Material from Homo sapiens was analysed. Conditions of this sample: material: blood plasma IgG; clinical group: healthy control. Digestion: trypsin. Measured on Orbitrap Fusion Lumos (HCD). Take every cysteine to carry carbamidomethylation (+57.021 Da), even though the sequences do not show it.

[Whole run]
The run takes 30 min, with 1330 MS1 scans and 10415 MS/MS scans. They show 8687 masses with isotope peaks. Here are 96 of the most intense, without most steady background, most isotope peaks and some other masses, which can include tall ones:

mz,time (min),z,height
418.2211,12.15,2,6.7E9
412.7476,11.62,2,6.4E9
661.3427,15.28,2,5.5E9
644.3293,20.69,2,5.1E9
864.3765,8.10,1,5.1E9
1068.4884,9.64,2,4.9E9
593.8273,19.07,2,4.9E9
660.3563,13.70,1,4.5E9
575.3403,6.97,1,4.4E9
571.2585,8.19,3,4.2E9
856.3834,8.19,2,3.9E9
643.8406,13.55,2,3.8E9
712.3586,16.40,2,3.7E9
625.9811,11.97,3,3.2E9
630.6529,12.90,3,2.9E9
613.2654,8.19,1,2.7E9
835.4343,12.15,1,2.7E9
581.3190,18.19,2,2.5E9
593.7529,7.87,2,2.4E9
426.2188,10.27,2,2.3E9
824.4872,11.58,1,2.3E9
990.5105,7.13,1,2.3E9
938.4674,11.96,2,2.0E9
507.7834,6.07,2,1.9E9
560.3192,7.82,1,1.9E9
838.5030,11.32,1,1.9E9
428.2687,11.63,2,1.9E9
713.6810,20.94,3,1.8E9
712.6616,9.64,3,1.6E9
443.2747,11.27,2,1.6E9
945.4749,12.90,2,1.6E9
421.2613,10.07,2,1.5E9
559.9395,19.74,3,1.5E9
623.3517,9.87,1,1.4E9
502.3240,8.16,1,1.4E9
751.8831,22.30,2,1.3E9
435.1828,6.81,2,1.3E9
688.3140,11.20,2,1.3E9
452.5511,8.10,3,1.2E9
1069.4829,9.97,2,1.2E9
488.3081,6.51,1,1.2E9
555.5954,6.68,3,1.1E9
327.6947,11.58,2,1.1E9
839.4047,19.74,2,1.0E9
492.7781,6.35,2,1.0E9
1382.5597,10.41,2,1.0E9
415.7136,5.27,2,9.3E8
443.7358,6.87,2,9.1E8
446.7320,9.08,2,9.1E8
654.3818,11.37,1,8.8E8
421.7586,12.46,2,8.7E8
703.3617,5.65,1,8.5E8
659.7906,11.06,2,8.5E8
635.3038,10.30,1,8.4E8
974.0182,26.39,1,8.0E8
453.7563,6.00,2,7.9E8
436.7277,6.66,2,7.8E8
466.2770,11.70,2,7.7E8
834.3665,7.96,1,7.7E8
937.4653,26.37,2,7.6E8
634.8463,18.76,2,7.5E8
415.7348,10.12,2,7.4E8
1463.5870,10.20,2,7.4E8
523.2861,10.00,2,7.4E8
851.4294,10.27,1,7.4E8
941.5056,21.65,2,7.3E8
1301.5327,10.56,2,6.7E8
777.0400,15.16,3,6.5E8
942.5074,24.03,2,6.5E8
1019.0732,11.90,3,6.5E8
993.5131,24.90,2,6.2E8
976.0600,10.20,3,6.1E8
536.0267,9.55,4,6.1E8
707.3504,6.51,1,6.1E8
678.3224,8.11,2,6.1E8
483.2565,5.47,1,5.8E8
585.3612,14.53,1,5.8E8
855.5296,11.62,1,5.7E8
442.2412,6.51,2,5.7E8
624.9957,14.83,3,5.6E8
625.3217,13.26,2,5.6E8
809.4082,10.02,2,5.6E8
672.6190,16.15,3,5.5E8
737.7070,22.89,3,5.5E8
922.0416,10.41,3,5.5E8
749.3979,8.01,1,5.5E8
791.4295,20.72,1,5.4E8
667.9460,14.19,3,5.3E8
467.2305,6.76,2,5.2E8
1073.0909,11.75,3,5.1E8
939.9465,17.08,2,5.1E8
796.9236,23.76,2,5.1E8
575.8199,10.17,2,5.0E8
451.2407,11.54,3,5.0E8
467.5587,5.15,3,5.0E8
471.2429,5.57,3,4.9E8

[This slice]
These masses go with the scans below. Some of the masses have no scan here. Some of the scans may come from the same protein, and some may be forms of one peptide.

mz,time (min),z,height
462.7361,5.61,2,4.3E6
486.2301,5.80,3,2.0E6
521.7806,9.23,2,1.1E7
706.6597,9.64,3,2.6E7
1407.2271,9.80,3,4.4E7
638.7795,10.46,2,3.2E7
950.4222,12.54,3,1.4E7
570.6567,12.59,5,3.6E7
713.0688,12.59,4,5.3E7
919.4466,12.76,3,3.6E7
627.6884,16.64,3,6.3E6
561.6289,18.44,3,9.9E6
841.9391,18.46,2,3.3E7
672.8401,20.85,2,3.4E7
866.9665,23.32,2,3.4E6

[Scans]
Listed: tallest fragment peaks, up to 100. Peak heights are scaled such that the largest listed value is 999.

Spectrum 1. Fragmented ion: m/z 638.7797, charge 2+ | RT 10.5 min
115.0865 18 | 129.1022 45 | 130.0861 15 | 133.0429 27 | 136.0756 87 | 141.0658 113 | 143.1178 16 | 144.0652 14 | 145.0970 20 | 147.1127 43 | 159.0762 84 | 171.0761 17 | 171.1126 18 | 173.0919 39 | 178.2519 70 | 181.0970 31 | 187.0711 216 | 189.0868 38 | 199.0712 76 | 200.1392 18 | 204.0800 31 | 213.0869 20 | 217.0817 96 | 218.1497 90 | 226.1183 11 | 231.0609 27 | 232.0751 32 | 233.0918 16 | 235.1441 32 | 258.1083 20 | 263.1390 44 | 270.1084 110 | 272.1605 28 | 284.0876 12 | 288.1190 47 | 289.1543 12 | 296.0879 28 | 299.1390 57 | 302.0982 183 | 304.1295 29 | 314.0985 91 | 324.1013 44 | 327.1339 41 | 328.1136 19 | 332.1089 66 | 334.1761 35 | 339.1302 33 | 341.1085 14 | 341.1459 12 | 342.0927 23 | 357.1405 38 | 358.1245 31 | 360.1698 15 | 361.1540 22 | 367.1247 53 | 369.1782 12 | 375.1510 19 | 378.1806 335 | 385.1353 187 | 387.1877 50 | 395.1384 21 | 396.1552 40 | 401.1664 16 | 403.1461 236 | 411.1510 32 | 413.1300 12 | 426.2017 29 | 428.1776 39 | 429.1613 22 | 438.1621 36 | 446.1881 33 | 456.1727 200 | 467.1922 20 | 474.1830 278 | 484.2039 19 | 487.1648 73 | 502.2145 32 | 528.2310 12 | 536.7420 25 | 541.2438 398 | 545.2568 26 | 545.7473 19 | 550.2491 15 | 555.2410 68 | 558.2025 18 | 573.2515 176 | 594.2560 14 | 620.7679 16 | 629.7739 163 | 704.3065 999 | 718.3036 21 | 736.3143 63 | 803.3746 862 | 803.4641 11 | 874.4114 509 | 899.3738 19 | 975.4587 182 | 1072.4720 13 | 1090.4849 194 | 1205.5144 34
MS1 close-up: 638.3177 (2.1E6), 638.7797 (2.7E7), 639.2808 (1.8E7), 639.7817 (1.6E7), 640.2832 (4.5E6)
Fragment annotation: no assignments
What it could be: no peptide assigned

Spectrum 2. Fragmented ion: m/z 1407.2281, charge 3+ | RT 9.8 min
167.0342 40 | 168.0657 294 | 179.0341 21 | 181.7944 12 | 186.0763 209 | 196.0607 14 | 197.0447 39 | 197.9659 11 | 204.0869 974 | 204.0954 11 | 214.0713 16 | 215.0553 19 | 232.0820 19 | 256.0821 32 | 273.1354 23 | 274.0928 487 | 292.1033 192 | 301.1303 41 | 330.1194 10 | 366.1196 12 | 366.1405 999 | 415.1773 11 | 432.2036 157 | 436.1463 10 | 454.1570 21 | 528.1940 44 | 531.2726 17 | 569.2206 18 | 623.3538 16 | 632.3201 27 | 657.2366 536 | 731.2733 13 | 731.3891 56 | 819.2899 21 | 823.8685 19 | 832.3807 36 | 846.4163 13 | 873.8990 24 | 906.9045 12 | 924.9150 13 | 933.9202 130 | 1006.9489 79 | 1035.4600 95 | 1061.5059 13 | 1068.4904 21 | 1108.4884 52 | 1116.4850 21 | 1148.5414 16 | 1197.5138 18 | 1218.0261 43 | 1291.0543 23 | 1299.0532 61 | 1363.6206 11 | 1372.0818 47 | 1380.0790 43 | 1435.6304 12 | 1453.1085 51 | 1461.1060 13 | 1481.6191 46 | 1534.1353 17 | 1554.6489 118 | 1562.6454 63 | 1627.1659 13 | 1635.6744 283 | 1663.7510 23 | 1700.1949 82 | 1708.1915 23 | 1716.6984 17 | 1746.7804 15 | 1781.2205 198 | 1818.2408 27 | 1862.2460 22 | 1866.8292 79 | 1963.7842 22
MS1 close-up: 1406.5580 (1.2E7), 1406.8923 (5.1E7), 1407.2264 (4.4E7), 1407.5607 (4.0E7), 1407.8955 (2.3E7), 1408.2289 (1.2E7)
Fragment annotation:
432.2036  y3 +PCR
531.2726  y4 +V
632.3201  y5 +T
731.3891  y6 +V
846.4163  y7 +D
1061.5059  y9 +SQ
1148.5414  y10 +S
1363.6206  y12 +TN
301.1303  b2 +HY
415.1773  y3-NH3
273.1354  a2
168.0657  oxonium HexNAc-2H2O
186.0763  oxonium HexNAc-H2O
204.0869  oxonium HexNAc
274.0928  oxonium NeuAc-H2O
292.1033  oxonium NeuAc
366.1405  oxonium HexHexNAc
528.1940  oxonium Hex2HexNAc
657.2366  oxonium HexHexNAcNeuAc
832.3807  Y0^2
933.9202  Y1^2
1006.9489  Y1+Fuc^2
1035.4600  Y2^2
1108.4884  Y2+Fuc^2
1116.4850  Y3^2
1197.5138  Y4^2
1663.7510  Y0
1866.8292  Y1
What it could be:
* HYTN(HexNAc5Hex5Fuc1NeuAc2)SSQDVTVPCR picked at isotope +2 - 90%
Source protein: Immunoglobulin alpha-2 heavy chain (P0DOX2) (or a close relative)

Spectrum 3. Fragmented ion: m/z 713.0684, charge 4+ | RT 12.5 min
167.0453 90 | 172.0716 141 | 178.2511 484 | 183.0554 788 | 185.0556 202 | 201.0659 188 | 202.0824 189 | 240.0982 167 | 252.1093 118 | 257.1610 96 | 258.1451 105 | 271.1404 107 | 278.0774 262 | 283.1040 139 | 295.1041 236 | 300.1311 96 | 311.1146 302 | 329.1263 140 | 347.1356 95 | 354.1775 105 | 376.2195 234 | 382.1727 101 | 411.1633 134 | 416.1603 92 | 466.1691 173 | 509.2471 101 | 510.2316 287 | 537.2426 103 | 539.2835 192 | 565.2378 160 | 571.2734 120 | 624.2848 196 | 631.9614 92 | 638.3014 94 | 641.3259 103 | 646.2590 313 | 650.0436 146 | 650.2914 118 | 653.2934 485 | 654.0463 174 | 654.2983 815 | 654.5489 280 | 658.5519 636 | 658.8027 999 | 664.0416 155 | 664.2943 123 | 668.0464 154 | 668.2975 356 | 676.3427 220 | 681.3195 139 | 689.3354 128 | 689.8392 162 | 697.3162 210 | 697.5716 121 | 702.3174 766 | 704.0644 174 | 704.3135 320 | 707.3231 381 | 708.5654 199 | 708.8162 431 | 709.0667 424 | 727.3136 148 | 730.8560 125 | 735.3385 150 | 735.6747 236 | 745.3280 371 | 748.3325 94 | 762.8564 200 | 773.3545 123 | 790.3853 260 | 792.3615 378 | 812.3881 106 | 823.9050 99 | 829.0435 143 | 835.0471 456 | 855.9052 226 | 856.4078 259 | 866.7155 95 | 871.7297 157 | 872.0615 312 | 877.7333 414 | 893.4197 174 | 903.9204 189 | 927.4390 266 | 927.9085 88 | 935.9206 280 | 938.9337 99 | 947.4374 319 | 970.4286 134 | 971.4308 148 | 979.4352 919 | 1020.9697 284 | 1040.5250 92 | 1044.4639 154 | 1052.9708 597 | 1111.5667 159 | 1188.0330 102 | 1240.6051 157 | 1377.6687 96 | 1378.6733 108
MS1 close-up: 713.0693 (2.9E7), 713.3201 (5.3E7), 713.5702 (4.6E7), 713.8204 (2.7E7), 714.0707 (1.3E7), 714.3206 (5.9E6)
Fragment annotation:
376.2195  y3 +TQK
539.2835  y4 +Y
676.3427  y5 +H
790.3853  y6 +N
927.4390  y7 +H
1040.5250  y8 +L
1111.5667  y9 +A
1240.6051  y10 +E
1377.6687  y11 +H
689.3354  y11^2
762.8564  y12^2 +M(ox)
812.3881  y13^2 +V
855.9052  y14^2 +S
935.9206  y15^2 +C
624.2848  y15^3
653.2934  y16^3 +S
1052.9708  y17^2 +F
702.3174  y17^3
735.3385  y18^3 +V
773.3545  y19^3 +N
1188.0330  y20^2 +G
792.3615  y20^3
835.0471  y21^3 +Q
877.7333  y22^3 +Q
658.5519  y22^4
347.1356  b2 +W(diox)Q
646.2590  b5 +QGN
745.3280  b6 +V
979.4352  b8 +FS
257.1610  y2-H2O
258.1451  y2-NH3
730.8560  y12-CH4SO^2
823.9050  y14-CH4SO^2
903.9204  y15-CH4SO^2
970.4286  y16-H2O^2
1020.9697  y17-CH4SO^2
1044.4639  y17-NH3^2
329.1263  b2-H2O
727.3136  b6-H2O
708.5654  precursor-H2O^4
708.8162  precursor-NH3^4
271.1404  internal GNV
300.1311  internal QGN
658.8027  y22^4 M+1
689.8392  y11^2 M+1
709.0667  precursor-NH3^4 M+1
735.6747  y18^3 M+1
856.4078  y14^2 M+1
1378.6733  y11 M+1
What it could be:
* W(diox)QQGNVFSCSVM(ox)HEALHNHYTQK - 90%
Source protein: Immunoglobulin gamma-1 heavy chain (P0DOX5) (or a close relative)

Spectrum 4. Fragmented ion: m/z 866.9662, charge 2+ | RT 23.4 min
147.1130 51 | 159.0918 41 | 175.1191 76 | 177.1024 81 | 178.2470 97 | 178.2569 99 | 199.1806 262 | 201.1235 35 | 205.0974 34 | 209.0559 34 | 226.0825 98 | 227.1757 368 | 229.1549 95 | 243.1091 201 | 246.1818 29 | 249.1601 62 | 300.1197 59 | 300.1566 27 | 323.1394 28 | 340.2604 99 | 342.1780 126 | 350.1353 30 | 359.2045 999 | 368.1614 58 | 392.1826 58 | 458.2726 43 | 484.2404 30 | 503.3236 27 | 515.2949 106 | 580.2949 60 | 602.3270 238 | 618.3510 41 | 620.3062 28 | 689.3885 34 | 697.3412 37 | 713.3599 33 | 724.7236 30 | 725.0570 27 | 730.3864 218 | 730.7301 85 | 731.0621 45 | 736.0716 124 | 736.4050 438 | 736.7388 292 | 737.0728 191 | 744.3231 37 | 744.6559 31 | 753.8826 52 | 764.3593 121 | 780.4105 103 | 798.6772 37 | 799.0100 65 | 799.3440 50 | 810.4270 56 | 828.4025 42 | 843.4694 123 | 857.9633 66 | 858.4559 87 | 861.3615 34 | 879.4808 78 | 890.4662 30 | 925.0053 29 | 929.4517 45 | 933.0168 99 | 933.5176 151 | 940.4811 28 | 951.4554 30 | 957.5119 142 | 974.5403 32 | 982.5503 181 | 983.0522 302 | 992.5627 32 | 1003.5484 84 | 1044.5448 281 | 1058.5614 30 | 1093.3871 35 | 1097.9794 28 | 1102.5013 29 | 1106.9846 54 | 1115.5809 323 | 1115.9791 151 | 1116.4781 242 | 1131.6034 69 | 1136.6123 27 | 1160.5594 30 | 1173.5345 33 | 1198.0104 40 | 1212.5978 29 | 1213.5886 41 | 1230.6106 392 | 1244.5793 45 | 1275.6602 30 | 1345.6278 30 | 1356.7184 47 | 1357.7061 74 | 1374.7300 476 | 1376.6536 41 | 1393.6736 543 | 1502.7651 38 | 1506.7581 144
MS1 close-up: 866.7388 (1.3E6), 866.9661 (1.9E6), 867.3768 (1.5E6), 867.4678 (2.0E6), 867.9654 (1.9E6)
Fragment annotation:
175.1191  y1 +R
359.2045  y3 +PS
458.2726  y4 +V
515.2949  y5 +G
602.3270  y6 +S
730.3864  y7 +Q
843.4694  y8 +L
957.5119  y9 +N
1044.5448  y10 +S
1115.5809  y11 +A
1230.6106  y12 +S(fo)
1393.6736  y13 +Y
697.3412  y13^2
1506.7581  y14 +I
753.8826  y14^2
810.4270  y15^2 +L
227.1757  b2 +LL
340.2604  b3 +I
503.3236  b4 +Y
618.3510  b5 +S(fo)
689.3885  b6 +A
890.4662  b8 +SN
1003.5484  b9 +L
1131.6034  b10 +Q
1275.6602  b12 +SG
1374.7300  b13 +V
342.1780  y3-NH3
713.3599  y7-NH3
940.4811  y9-NH3
1212.5978  y12-H2O
1213.5886  y12-NH3
1376.6536  y13-NH3
1356.7184  b13-H2O
1357.7061  b13-NH3
199.1806  a2
857.9633  precursor-H2O^2
858.4559  precursor-NH3^2
350.1353  internal YS(fo)A
392.1826  internal IYS(fo)
What it could be:
* LLIYS(fo)ASNLQSGVPSR - 90%
Source protein: Probable non-functional immunoglobulinn kappa variable 1-37 (IGKV1-37, A0A075B6S9)

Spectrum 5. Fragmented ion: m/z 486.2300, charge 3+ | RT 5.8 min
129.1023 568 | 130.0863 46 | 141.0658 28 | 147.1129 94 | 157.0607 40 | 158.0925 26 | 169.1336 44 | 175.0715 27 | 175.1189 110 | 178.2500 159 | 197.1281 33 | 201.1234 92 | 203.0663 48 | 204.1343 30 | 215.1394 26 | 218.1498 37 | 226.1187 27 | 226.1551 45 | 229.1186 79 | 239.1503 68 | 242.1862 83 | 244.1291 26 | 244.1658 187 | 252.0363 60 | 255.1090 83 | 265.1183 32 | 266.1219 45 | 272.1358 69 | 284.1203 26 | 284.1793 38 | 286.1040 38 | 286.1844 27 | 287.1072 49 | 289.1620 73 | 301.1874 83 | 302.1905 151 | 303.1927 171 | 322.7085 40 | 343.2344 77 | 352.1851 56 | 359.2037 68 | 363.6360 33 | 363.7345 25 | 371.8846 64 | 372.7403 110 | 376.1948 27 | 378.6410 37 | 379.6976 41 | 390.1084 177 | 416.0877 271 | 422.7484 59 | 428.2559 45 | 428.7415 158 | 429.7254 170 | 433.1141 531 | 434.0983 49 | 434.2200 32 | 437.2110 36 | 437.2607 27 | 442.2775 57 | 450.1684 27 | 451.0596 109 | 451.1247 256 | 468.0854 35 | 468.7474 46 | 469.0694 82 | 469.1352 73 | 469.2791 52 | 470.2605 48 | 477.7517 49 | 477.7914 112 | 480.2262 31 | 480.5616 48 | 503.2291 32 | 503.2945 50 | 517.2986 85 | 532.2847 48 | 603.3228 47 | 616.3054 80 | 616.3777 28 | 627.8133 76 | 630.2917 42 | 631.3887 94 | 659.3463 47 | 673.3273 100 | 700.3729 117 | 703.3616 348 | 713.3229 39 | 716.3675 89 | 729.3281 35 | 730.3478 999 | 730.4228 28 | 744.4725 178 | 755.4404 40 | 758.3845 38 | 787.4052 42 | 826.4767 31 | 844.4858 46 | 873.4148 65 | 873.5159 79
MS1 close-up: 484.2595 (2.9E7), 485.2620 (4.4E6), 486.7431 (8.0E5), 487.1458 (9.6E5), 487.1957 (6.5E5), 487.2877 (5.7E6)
Fragment annotation:
175.1189  y1 +R
359.2037  y3 +PS
659.3463  y7
787.4052  y8 +Q
627.8133  y12^2
203.0663  b2 +SD
158.0925  y1-NH3
175.0715  a2
480.2262  precursor-H2O^3
480.5616  precursor-H2O^3 M+1
What it could be:
* SDSDKHQGSGVPSR - 50%
* something unlisted - 50%
Source protein: Probable non-functional immunoglobulin lambda variable 5-48 (IGLV5-48, A0A075B6I7), if the peptide is right

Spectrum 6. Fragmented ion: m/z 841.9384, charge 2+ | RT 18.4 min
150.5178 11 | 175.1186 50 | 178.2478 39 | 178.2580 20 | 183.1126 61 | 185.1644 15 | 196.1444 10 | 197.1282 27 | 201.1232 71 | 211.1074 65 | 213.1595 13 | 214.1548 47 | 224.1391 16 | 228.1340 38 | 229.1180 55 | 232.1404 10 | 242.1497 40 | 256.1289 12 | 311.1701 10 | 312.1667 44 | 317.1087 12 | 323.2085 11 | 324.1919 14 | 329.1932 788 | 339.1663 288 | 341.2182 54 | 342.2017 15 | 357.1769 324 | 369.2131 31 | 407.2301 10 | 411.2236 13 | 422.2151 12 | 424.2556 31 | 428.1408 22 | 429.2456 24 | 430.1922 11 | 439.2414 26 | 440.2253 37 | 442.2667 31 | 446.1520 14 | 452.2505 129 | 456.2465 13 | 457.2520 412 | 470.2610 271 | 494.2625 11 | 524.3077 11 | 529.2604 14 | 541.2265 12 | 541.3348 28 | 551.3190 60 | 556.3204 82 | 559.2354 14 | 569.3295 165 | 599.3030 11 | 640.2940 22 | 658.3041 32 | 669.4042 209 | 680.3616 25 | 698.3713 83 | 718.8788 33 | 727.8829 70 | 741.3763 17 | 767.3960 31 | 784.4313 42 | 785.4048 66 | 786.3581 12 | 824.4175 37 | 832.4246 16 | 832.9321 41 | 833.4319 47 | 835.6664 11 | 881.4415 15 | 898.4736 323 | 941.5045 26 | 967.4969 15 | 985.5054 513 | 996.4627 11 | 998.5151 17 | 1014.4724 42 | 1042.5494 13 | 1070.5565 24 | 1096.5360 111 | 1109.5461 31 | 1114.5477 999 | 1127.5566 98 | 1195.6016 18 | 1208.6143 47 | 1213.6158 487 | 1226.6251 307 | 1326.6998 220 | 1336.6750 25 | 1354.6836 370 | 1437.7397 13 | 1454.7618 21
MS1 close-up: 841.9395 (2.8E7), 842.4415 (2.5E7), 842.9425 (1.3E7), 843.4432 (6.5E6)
Fragment annotation:
175.1186  y1 +R
232.1404  y2 +G
329.1932  y3 +P
457.2520  y4 +Q
556.3204  y5 +V
669.4042  y6 +L
1454.7618  y14
727.8829  y14^2
229.1180  b2 +EV
1014.4724  b10
1127.5566  b11 +L
1226.6251  b12 +V
1354.6836  b13 +Q
312.1667  y3-NH3
439.2414  y4-H2O
440.2253  y4-NH3
1437.7397  y14-NH3
718.8788  y14-H2O^2
211.1074  b2-H2O
996.4627  b10-H2O
1109.5461  b11-H2O
1208.6143  b12-H2O
1336.6750  b13-H2O
201.1232  a2
832.9321  precursor-H2O^2
833.4319  precursor-NH3^2
228.1340  internal GGL
341.2182  internal LVQ
What it could be:
* EVKLEES(fo)GGGLVQPGR - 35%
* something unlisted - 65%

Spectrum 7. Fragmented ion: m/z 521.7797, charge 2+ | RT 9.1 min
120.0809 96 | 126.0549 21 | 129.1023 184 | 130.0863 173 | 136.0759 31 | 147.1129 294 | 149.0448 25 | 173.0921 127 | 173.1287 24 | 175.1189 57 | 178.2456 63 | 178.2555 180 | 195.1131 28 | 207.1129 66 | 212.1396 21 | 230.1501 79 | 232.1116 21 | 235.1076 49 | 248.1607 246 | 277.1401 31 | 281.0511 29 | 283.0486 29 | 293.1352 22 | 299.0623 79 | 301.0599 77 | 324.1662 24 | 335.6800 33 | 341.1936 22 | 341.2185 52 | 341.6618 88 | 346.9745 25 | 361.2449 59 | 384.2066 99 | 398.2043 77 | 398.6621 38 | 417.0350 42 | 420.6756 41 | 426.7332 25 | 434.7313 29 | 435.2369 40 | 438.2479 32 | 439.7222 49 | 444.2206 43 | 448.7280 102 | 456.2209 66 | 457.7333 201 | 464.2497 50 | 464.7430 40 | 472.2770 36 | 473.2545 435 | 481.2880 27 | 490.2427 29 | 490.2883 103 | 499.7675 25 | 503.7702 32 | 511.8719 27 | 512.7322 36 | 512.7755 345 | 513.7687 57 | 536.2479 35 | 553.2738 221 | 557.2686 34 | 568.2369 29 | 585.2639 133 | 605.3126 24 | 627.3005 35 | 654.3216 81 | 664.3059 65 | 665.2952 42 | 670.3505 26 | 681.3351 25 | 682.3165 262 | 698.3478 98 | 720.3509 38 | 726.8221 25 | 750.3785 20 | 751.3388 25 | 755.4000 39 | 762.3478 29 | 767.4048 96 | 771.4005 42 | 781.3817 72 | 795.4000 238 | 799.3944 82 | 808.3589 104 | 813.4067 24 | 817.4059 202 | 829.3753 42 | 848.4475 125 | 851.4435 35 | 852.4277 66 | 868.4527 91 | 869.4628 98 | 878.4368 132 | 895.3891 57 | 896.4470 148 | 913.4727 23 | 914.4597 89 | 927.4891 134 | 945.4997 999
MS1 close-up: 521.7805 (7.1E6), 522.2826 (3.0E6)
Fragment annotation:
147.1129  y1 +K
248.1607  y2 +T
361.2449  y3 +L
490.2883  y4 +E
605.3126  y5 +D
848.4475  y7 +SR
945.4997  y8 +P
473.2545  y8^2
195.1131  b2 +PP
438.2479  b4 +SR
553.2738  b5 +D
277.1401  b5^2
682.3165  b6 +E
341.6618  b6^2
795.4000  b7 +L
398.2043  b7^2
896.4470  b8 +T
448.7280  b8^2
129.1023  y1-H2O
130.0863  y1-NH3
230.1501  y2-H2O
472.2770  y4-H2O
927.4891  y8-H2O
464.2497  y8-H2O^2
464.7430  y8-NH3^2
536.2479  b5-NH3
664.3059  b6-H2O
665.2952  b6-NH3
878.4368  b8-H2O
439.7222  b8-H2O^2
654.3216  a6
767.4048  a7
868.4527  a8
512.7755  precursor-H2O^2
341.1936  internal PSR
456.2209  internal PSRD
585.2639  internal PSRDE
698.3478  internal PSRDEL
869.4628  a8 M+1
What it could be:
* PPSRDELTK - 99%
Source protein: Immunoglobulin gamma-1 heavy chain (P0DOX5) (or a close relative)

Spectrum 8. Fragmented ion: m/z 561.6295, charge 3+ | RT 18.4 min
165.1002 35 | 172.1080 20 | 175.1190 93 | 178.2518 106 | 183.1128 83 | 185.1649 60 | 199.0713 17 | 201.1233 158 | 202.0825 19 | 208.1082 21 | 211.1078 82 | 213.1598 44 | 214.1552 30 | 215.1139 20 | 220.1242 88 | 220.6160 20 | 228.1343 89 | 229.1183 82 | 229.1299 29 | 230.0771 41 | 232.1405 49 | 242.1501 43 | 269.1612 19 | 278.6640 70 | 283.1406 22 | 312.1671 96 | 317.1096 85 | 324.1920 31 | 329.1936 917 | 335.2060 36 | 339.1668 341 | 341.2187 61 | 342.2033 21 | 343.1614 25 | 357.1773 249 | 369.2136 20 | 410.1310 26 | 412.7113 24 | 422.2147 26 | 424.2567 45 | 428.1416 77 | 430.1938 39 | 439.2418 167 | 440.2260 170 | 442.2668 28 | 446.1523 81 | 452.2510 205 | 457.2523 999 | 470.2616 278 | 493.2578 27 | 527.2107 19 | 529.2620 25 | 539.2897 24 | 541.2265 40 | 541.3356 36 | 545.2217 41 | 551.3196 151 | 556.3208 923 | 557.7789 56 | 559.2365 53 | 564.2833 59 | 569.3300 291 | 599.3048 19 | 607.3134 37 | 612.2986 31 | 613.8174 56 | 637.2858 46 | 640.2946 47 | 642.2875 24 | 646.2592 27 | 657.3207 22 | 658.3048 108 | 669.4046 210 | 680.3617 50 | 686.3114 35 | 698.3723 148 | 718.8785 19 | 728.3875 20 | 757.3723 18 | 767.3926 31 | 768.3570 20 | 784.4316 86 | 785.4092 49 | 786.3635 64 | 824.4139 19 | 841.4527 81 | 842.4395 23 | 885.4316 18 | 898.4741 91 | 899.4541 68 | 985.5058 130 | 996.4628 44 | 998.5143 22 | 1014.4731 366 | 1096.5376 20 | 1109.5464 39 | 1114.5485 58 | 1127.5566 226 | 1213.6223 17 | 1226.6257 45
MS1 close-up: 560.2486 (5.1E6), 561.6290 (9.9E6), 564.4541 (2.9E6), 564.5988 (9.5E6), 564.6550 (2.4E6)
Fragment annotation:
175.1190  y1 +R
232.1405  y2 +G
329.1936  y3 +P
165.1002  y3^2
457.2523  y4 +Q
229.1299  y4^2
556.3208  y5 +V
278.6640  y5^2
669.4046  y6 +L
335.2060  y6^2
229.1183  b2 +EV
728.3875  b6
1014.4731  b10
1127.5566  b11 +L
564.2833  b11^2
1226.6257  b12 +V
613.8174  b12^2
215.1139  y2-NH3
312.1671  y3-NH3
439.2418  y4-H2O
440.2260  y4-NH3
220.6160  y4-NH3^2
539.2897  y5-NH3
718.8785  y14-H2O^2
211.1078  b2-H2O
996.4628  b10-H2O
1109.5464  b11-H2O
201.1233  a2
185.1649  internal LV-CO
213.1598  internal LV
228.1343  internal VQ
230.0771  internal S(fo)GG
283.1406  internal QPG
341.2187  internal LVQ
What it could be:
* EVKLEES(fo)GGGLVQPGR - 70%
* EVKLEEGS(fo)GGLVQPGR - 15%
* something unlisted - 15%
The peaks leave doubt about the order of one residue pair.

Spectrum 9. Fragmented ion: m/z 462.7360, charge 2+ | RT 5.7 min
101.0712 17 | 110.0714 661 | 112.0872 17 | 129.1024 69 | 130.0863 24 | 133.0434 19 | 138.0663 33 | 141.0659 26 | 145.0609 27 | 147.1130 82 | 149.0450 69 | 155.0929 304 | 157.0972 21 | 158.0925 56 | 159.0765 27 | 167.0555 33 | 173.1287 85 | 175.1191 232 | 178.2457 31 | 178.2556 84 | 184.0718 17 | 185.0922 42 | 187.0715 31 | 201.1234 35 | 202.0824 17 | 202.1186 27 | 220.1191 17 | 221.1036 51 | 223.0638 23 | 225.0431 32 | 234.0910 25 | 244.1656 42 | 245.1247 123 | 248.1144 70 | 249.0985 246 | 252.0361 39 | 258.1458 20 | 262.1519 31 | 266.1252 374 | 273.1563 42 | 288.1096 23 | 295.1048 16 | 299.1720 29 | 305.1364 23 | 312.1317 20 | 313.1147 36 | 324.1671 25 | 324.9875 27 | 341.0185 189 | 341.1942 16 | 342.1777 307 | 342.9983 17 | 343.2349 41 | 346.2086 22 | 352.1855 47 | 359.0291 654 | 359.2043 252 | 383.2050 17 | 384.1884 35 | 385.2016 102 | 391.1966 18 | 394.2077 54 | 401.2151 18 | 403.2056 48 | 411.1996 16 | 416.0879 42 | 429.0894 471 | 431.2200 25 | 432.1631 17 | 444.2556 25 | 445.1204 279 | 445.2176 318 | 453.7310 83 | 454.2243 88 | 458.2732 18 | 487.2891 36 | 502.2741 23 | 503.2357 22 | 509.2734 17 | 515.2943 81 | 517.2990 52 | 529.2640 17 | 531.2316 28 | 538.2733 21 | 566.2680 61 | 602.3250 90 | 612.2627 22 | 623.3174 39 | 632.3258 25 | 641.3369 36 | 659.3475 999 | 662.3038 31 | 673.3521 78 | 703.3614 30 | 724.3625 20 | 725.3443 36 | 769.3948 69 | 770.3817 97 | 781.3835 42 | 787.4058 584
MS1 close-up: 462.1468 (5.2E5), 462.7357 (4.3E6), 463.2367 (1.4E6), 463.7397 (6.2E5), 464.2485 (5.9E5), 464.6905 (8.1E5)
Fragment annotation:
175.1191  y1 +R
262.1519  y2 +S
359.2043  y3 +P
458.2732  y4 +V
515.2943  y5 +G
602.3250  y6 +S
659.3475  y7 +G
787.4058  y8 +Q
394.2077  y8^2
266.1252  b2 +HQ
566.2680  b6
158.0925  y1-NH3
245.1247  y2-NH3
341.1942  y3-H2O
342.1777  y3-NH3
641.3369  y7-H2O
769.3948  y8-H2O
770.3817  y8-NH3
385.2016  y8-H2O^2
248.1144  b2-H2O
249.0985  b2-NH3
305.1364  b3-H2O
538.2733  a6
453.7310  precursor-H2O^2
454.2243  precursor-NH3^2
129.1024  internal GV-CO
145.0609  internal GS
157.0972  internal GV
184.0718  internal GSG-H2O
185.0922  internal PS
202.0824  internal GSG
101.0712  immonium Q
110.0714  immonium H
112.0872  immonium R-NH3
What it could be:
* HQGSGVPSR - 99%
Source protein: Probable non-functional immunoglobulin lambda variable 5-48 (IGLV5-48, A0A075B6I7)

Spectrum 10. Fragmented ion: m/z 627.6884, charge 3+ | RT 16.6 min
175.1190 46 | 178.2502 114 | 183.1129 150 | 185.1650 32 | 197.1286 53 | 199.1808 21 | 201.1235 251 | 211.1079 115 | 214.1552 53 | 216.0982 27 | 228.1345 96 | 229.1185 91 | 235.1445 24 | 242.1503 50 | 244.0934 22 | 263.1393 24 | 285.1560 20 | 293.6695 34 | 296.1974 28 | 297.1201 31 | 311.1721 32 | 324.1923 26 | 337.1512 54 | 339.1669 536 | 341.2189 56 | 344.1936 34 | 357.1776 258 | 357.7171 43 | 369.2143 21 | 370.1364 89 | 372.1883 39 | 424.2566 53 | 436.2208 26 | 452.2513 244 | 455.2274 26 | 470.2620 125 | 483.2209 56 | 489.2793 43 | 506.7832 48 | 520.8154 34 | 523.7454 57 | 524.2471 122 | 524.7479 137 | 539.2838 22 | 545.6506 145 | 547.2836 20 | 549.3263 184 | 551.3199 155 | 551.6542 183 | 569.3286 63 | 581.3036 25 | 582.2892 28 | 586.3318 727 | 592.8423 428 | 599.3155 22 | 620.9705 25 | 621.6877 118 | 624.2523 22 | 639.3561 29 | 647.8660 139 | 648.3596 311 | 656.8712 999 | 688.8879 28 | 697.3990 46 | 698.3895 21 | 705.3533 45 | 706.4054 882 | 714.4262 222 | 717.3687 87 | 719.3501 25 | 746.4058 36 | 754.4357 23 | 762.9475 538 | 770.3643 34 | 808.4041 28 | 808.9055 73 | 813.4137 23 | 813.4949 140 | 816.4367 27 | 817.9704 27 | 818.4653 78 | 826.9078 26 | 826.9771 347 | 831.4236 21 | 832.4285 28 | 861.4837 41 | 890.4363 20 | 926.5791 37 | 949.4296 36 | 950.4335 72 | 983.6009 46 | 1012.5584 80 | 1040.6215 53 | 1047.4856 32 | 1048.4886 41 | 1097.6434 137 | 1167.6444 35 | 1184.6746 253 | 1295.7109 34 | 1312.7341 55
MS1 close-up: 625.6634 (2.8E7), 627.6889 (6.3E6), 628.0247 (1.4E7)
Fragment annotation:
175.1190  y1 +R
489.2793  y5
586.3318  y6 +P
293.6695  y6^2
714.4262  y7 +K
357.7171  y7^2
228.1345  b2 +VQ
341.2189  b3 +L
1167.6444  b11
344.1936  y3-NH3
285.1560  y6-NH3^2
697.3990  y7-NH3
1295.7109  y13-H2O
648.3596  y13-H2O^2
818.4653  y16-H2O^2
211.1079  b2-NH3
324.1923  b3-NH3
551.3199  b5-NH3
621.6877  precursor-H2O^3
216.0982  internal SGA
357.1776  internal GAEV
372.1883  internal VQSG
What it could be:
* VQLVQSGAEVRKPGASVR - 55%
* something unlisted - 45%
Source protein: Immunoglobulin epsilon heavy chain (P0DOX4), if the peptide is right

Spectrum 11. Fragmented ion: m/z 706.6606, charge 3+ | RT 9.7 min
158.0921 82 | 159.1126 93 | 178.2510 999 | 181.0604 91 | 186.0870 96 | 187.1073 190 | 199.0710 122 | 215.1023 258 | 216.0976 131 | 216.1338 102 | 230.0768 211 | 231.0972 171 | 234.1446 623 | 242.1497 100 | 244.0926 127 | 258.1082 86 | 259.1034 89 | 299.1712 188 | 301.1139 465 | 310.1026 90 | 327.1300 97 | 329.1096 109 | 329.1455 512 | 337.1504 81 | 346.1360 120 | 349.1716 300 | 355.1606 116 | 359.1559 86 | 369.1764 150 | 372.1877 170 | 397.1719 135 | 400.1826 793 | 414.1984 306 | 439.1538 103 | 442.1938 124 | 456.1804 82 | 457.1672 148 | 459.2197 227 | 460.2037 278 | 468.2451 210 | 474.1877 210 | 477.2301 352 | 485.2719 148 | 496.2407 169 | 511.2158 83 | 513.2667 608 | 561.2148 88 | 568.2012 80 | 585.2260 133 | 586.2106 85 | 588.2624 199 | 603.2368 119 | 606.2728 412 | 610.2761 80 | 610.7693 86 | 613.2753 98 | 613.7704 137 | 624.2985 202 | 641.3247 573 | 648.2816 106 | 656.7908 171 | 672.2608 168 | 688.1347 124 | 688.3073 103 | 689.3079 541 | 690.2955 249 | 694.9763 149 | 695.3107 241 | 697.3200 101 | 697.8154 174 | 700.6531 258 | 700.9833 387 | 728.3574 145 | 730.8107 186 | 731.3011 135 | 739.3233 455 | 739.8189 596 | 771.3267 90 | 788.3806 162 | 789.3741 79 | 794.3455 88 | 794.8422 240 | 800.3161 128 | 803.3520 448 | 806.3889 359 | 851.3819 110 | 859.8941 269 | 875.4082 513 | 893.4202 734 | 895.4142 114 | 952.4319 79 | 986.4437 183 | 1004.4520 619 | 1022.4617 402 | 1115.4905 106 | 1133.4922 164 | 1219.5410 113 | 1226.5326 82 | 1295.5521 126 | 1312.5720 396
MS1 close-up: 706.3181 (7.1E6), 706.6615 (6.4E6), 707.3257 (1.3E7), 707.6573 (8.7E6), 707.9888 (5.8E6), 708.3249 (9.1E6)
Fragment annotation: no assignments
What it could be: unidentified

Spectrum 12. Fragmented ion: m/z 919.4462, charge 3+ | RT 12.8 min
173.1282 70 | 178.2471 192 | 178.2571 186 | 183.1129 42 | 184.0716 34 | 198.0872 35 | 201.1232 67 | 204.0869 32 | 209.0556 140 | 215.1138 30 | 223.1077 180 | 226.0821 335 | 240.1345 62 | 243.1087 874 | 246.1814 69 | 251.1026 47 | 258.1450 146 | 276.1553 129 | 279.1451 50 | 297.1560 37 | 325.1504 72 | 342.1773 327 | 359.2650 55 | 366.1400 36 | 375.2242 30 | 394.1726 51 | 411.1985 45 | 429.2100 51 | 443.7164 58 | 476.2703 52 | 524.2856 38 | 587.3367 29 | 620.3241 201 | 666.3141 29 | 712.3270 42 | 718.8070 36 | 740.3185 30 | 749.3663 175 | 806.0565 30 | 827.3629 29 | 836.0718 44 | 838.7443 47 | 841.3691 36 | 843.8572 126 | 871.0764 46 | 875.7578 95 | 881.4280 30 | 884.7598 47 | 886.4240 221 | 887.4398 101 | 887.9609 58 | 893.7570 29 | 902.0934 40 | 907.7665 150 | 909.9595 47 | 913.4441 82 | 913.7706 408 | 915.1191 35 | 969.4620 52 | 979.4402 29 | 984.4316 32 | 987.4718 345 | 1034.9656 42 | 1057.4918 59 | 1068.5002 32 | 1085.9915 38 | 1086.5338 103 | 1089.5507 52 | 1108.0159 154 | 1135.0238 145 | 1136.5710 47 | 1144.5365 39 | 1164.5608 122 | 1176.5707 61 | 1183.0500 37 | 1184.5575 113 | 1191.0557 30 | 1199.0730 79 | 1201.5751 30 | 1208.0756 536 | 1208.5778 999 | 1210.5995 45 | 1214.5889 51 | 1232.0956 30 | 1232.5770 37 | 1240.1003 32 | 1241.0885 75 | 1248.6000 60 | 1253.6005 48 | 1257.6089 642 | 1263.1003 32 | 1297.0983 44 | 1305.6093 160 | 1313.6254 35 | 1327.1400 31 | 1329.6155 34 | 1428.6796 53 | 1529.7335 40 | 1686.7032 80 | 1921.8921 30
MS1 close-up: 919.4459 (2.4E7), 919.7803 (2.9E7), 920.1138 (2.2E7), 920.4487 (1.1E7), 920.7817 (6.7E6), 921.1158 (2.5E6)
Fragment annotation:
1057.4918  y18^2
1108.0159  y19^2 +T
1164.5608  y20^2 +L
1208.0756  y21^2 +S
1257.6089  y22^2 +V
838.7443  y22^3
881.4280  y23^3 +Q
243.1087  b2 +NQ
342.1773  b3 +V
429.2100  b4 +S
1199.0730  y21-H2O^2
1248.6000  y22-H2O^2
226.0821  b2-NH3
325.1504  b3-NH3
411.1985  b4-H2O
524.2856  b5-H2O
215.1138  a2
913.4441  precursor-H2O^3
913.7706  precursor-NH3^3
1208.5778  y21^2 M+1
What it could be:
* NQVSLTCLVKGFYPSDIAVEWESN - 50%
* something unlisted - 50%
Source protein: Immunoglobulin gamma-1 heavy chain (P0DOX5) (or a close relative), if the peptide is right

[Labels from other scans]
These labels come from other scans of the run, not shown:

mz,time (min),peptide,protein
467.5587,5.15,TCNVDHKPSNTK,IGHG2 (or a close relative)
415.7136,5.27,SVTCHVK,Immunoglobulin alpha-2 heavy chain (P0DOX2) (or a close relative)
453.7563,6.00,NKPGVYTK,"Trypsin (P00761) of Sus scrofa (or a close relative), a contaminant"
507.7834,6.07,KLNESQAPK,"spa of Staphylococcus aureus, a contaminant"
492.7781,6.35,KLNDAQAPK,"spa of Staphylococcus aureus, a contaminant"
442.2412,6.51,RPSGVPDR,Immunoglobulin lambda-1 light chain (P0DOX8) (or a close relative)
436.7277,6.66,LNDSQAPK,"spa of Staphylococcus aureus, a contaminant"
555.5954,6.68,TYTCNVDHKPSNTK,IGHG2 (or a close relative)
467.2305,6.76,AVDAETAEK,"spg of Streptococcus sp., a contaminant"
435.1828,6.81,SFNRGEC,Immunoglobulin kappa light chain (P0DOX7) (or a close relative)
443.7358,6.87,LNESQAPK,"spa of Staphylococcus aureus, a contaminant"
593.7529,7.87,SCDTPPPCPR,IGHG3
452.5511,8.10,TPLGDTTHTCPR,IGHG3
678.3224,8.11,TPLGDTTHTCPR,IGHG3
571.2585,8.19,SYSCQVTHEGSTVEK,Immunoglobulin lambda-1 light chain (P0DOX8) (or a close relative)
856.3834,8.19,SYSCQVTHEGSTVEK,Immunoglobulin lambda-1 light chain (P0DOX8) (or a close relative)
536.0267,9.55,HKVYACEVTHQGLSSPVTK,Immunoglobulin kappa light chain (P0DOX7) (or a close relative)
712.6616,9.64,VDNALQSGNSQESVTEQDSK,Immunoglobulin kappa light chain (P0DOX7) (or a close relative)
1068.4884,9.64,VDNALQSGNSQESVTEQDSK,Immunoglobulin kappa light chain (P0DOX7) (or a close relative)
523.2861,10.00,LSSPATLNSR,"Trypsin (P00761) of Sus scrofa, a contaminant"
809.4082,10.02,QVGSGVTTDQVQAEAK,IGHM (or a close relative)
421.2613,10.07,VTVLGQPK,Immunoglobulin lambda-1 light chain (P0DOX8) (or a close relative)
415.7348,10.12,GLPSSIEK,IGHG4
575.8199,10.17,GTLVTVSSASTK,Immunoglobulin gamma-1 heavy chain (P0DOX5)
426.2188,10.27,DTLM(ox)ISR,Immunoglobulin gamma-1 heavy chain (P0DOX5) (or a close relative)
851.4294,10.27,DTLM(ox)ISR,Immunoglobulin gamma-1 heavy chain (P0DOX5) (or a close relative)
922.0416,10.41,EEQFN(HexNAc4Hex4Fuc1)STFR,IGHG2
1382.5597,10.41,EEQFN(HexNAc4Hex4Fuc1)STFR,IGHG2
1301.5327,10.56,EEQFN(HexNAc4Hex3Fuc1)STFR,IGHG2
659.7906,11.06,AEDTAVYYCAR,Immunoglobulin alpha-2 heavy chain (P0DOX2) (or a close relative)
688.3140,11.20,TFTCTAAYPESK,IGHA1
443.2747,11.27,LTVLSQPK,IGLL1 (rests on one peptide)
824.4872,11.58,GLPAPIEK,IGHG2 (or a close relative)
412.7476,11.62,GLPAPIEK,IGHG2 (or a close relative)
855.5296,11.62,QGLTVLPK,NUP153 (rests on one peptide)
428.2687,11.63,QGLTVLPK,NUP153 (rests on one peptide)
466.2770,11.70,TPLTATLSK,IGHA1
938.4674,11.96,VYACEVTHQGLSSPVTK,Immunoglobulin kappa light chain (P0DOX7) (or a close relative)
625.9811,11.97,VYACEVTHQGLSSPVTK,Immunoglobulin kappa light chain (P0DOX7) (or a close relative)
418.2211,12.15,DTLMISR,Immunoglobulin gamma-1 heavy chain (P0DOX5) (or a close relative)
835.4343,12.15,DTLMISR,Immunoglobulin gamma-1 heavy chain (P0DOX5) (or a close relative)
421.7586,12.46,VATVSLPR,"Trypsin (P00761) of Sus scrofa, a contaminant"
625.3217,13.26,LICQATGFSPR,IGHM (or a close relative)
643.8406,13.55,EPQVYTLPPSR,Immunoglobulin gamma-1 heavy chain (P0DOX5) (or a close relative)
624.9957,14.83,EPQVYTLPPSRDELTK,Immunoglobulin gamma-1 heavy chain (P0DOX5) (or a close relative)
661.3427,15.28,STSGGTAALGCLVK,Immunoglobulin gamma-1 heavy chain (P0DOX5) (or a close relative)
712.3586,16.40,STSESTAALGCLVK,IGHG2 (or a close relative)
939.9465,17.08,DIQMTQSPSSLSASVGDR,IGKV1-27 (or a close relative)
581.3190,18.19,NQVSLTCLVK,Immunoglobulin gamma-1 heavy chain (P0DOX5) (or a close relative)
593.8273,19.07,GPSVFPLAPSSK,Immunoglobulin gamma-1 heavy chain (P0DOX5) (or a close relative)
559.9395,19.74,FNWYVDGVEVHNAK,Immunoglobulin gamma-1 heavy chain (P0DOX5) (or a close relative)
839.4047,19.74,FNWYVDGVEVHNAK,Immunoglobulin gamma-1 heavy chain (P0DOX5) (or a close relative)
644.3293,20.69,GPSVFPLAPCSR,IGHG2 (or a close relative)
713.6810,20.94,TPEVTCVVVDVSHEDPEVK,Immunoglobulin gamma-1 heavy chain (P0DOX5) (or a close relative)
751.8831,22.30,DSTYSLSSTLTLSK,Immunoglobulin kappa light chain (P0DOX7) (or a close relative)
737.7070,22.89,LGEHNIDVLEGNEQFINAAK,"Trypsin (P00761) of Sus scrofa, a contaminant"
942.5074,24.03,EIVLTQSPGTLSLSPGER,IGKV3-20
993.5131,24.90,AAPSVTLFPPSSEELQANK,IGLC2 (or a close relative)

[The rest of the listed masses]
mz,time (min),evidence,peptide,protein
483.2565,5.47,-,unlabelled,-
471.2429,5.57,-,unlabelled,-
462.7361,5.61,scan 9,HQGSGVPSR,IGLV5-48
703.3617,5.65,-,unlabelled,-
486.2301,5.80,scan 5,SDSDKHQGSGVPSR (uncertain),"IGLV5-48, if the peptide is right"
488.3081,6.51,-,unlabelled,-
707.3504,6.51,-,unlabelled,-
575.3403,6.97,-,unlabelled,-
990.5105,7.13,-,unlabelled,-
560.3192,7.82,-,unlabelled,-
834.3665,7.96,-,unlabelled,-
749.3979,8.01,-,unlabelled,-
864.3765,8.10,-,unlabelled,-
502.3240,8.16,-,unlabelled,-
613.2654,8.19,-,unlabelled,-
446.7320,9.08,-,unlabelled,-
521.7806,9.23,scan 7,PPSRDELTK,Immunoglobulin gamma-1 heavy chain (P0DOX5) (or a close relative)
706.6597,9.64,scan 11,unlabelled,-
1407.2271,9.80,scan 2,HYTN(HexNAc5Hex5Fuc1NeuAc2)SSQDVTVPCR picked at isotope +2,Immunoglobulin alpha-2 heavy chain (P0DOX2) (or a close relative)
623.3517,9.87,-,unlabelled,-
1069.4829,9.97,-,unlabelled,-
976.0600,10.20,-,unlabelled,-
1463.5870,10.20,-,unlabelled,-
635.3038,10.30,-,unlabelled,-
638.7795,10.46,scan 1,unlabelled,-
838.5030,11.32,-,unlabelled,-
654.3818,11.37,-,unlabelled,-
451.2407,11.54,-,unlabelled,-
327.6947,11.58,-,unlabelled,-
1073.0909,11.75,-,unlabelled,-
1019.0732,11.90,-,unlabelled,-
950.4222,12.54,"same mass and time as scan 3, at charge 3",W(diox)QQGNVFSCSVM(ox)HEALHNHYTQK,Immunoglobulin gamma-1 heavy chain (P0DOX5) (or a close relative)
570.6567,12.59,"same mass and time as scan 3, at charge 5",W(diox)QQGNVFSCSVM(ox)HEALHNHYTQK,Immunoglobulin gamma-1 heavy chain (P0DOX5) (or a close relative)
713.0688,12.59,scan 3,W(diox)QQGNVFSCSVM(ox)HEALHNHYTQK,Immunoglobulin gamma-1 heavy chain (P0DOX5) (or a close relative)
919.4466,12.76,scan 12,NQVSLTCLVKGFYPSDIAVEWESN (uncertain),"Immunoglobulin gamma-1 heavy chain (P0DOX5) (or a close relative), if the peptide is right"
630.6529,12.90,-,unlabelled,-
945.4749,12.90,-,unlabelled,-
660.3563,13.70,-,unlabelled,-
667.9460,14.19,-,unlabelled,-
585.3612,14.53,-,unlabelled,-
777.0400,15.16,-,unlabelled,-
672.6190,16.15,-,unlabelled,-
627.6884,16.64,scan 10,VQLVQSGAEVRKPGASVR (uncertain),"Immunoglobulin epsilon heavy chain (P0DOX4), if the peptide is right"
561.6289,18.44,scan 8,EVKLEES(fo)GGGLVQPGR (uncertain),-
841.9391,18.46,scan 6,EVKLEES(fo)GGGLVQPGR (only a guess),-
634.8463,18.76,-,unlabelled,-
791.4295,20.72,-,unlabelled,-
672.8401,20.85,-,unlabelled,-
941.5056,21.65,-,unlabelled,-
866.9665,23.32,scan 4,LLIYS(fo)ASNLQSGVPSR,IGKV1-37
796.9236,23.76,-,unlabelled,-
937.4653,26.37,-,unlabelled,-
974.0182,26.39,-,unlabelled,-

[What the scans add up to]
- Scans 3 and 7: 2 peptides of Immunoglobulin gamma-1 heavy chain (P0DOX5). These scans cover residues 354-362 and 419-441 of its 449 residues. Each could also come from a close relative. Scan 12 may belong here too.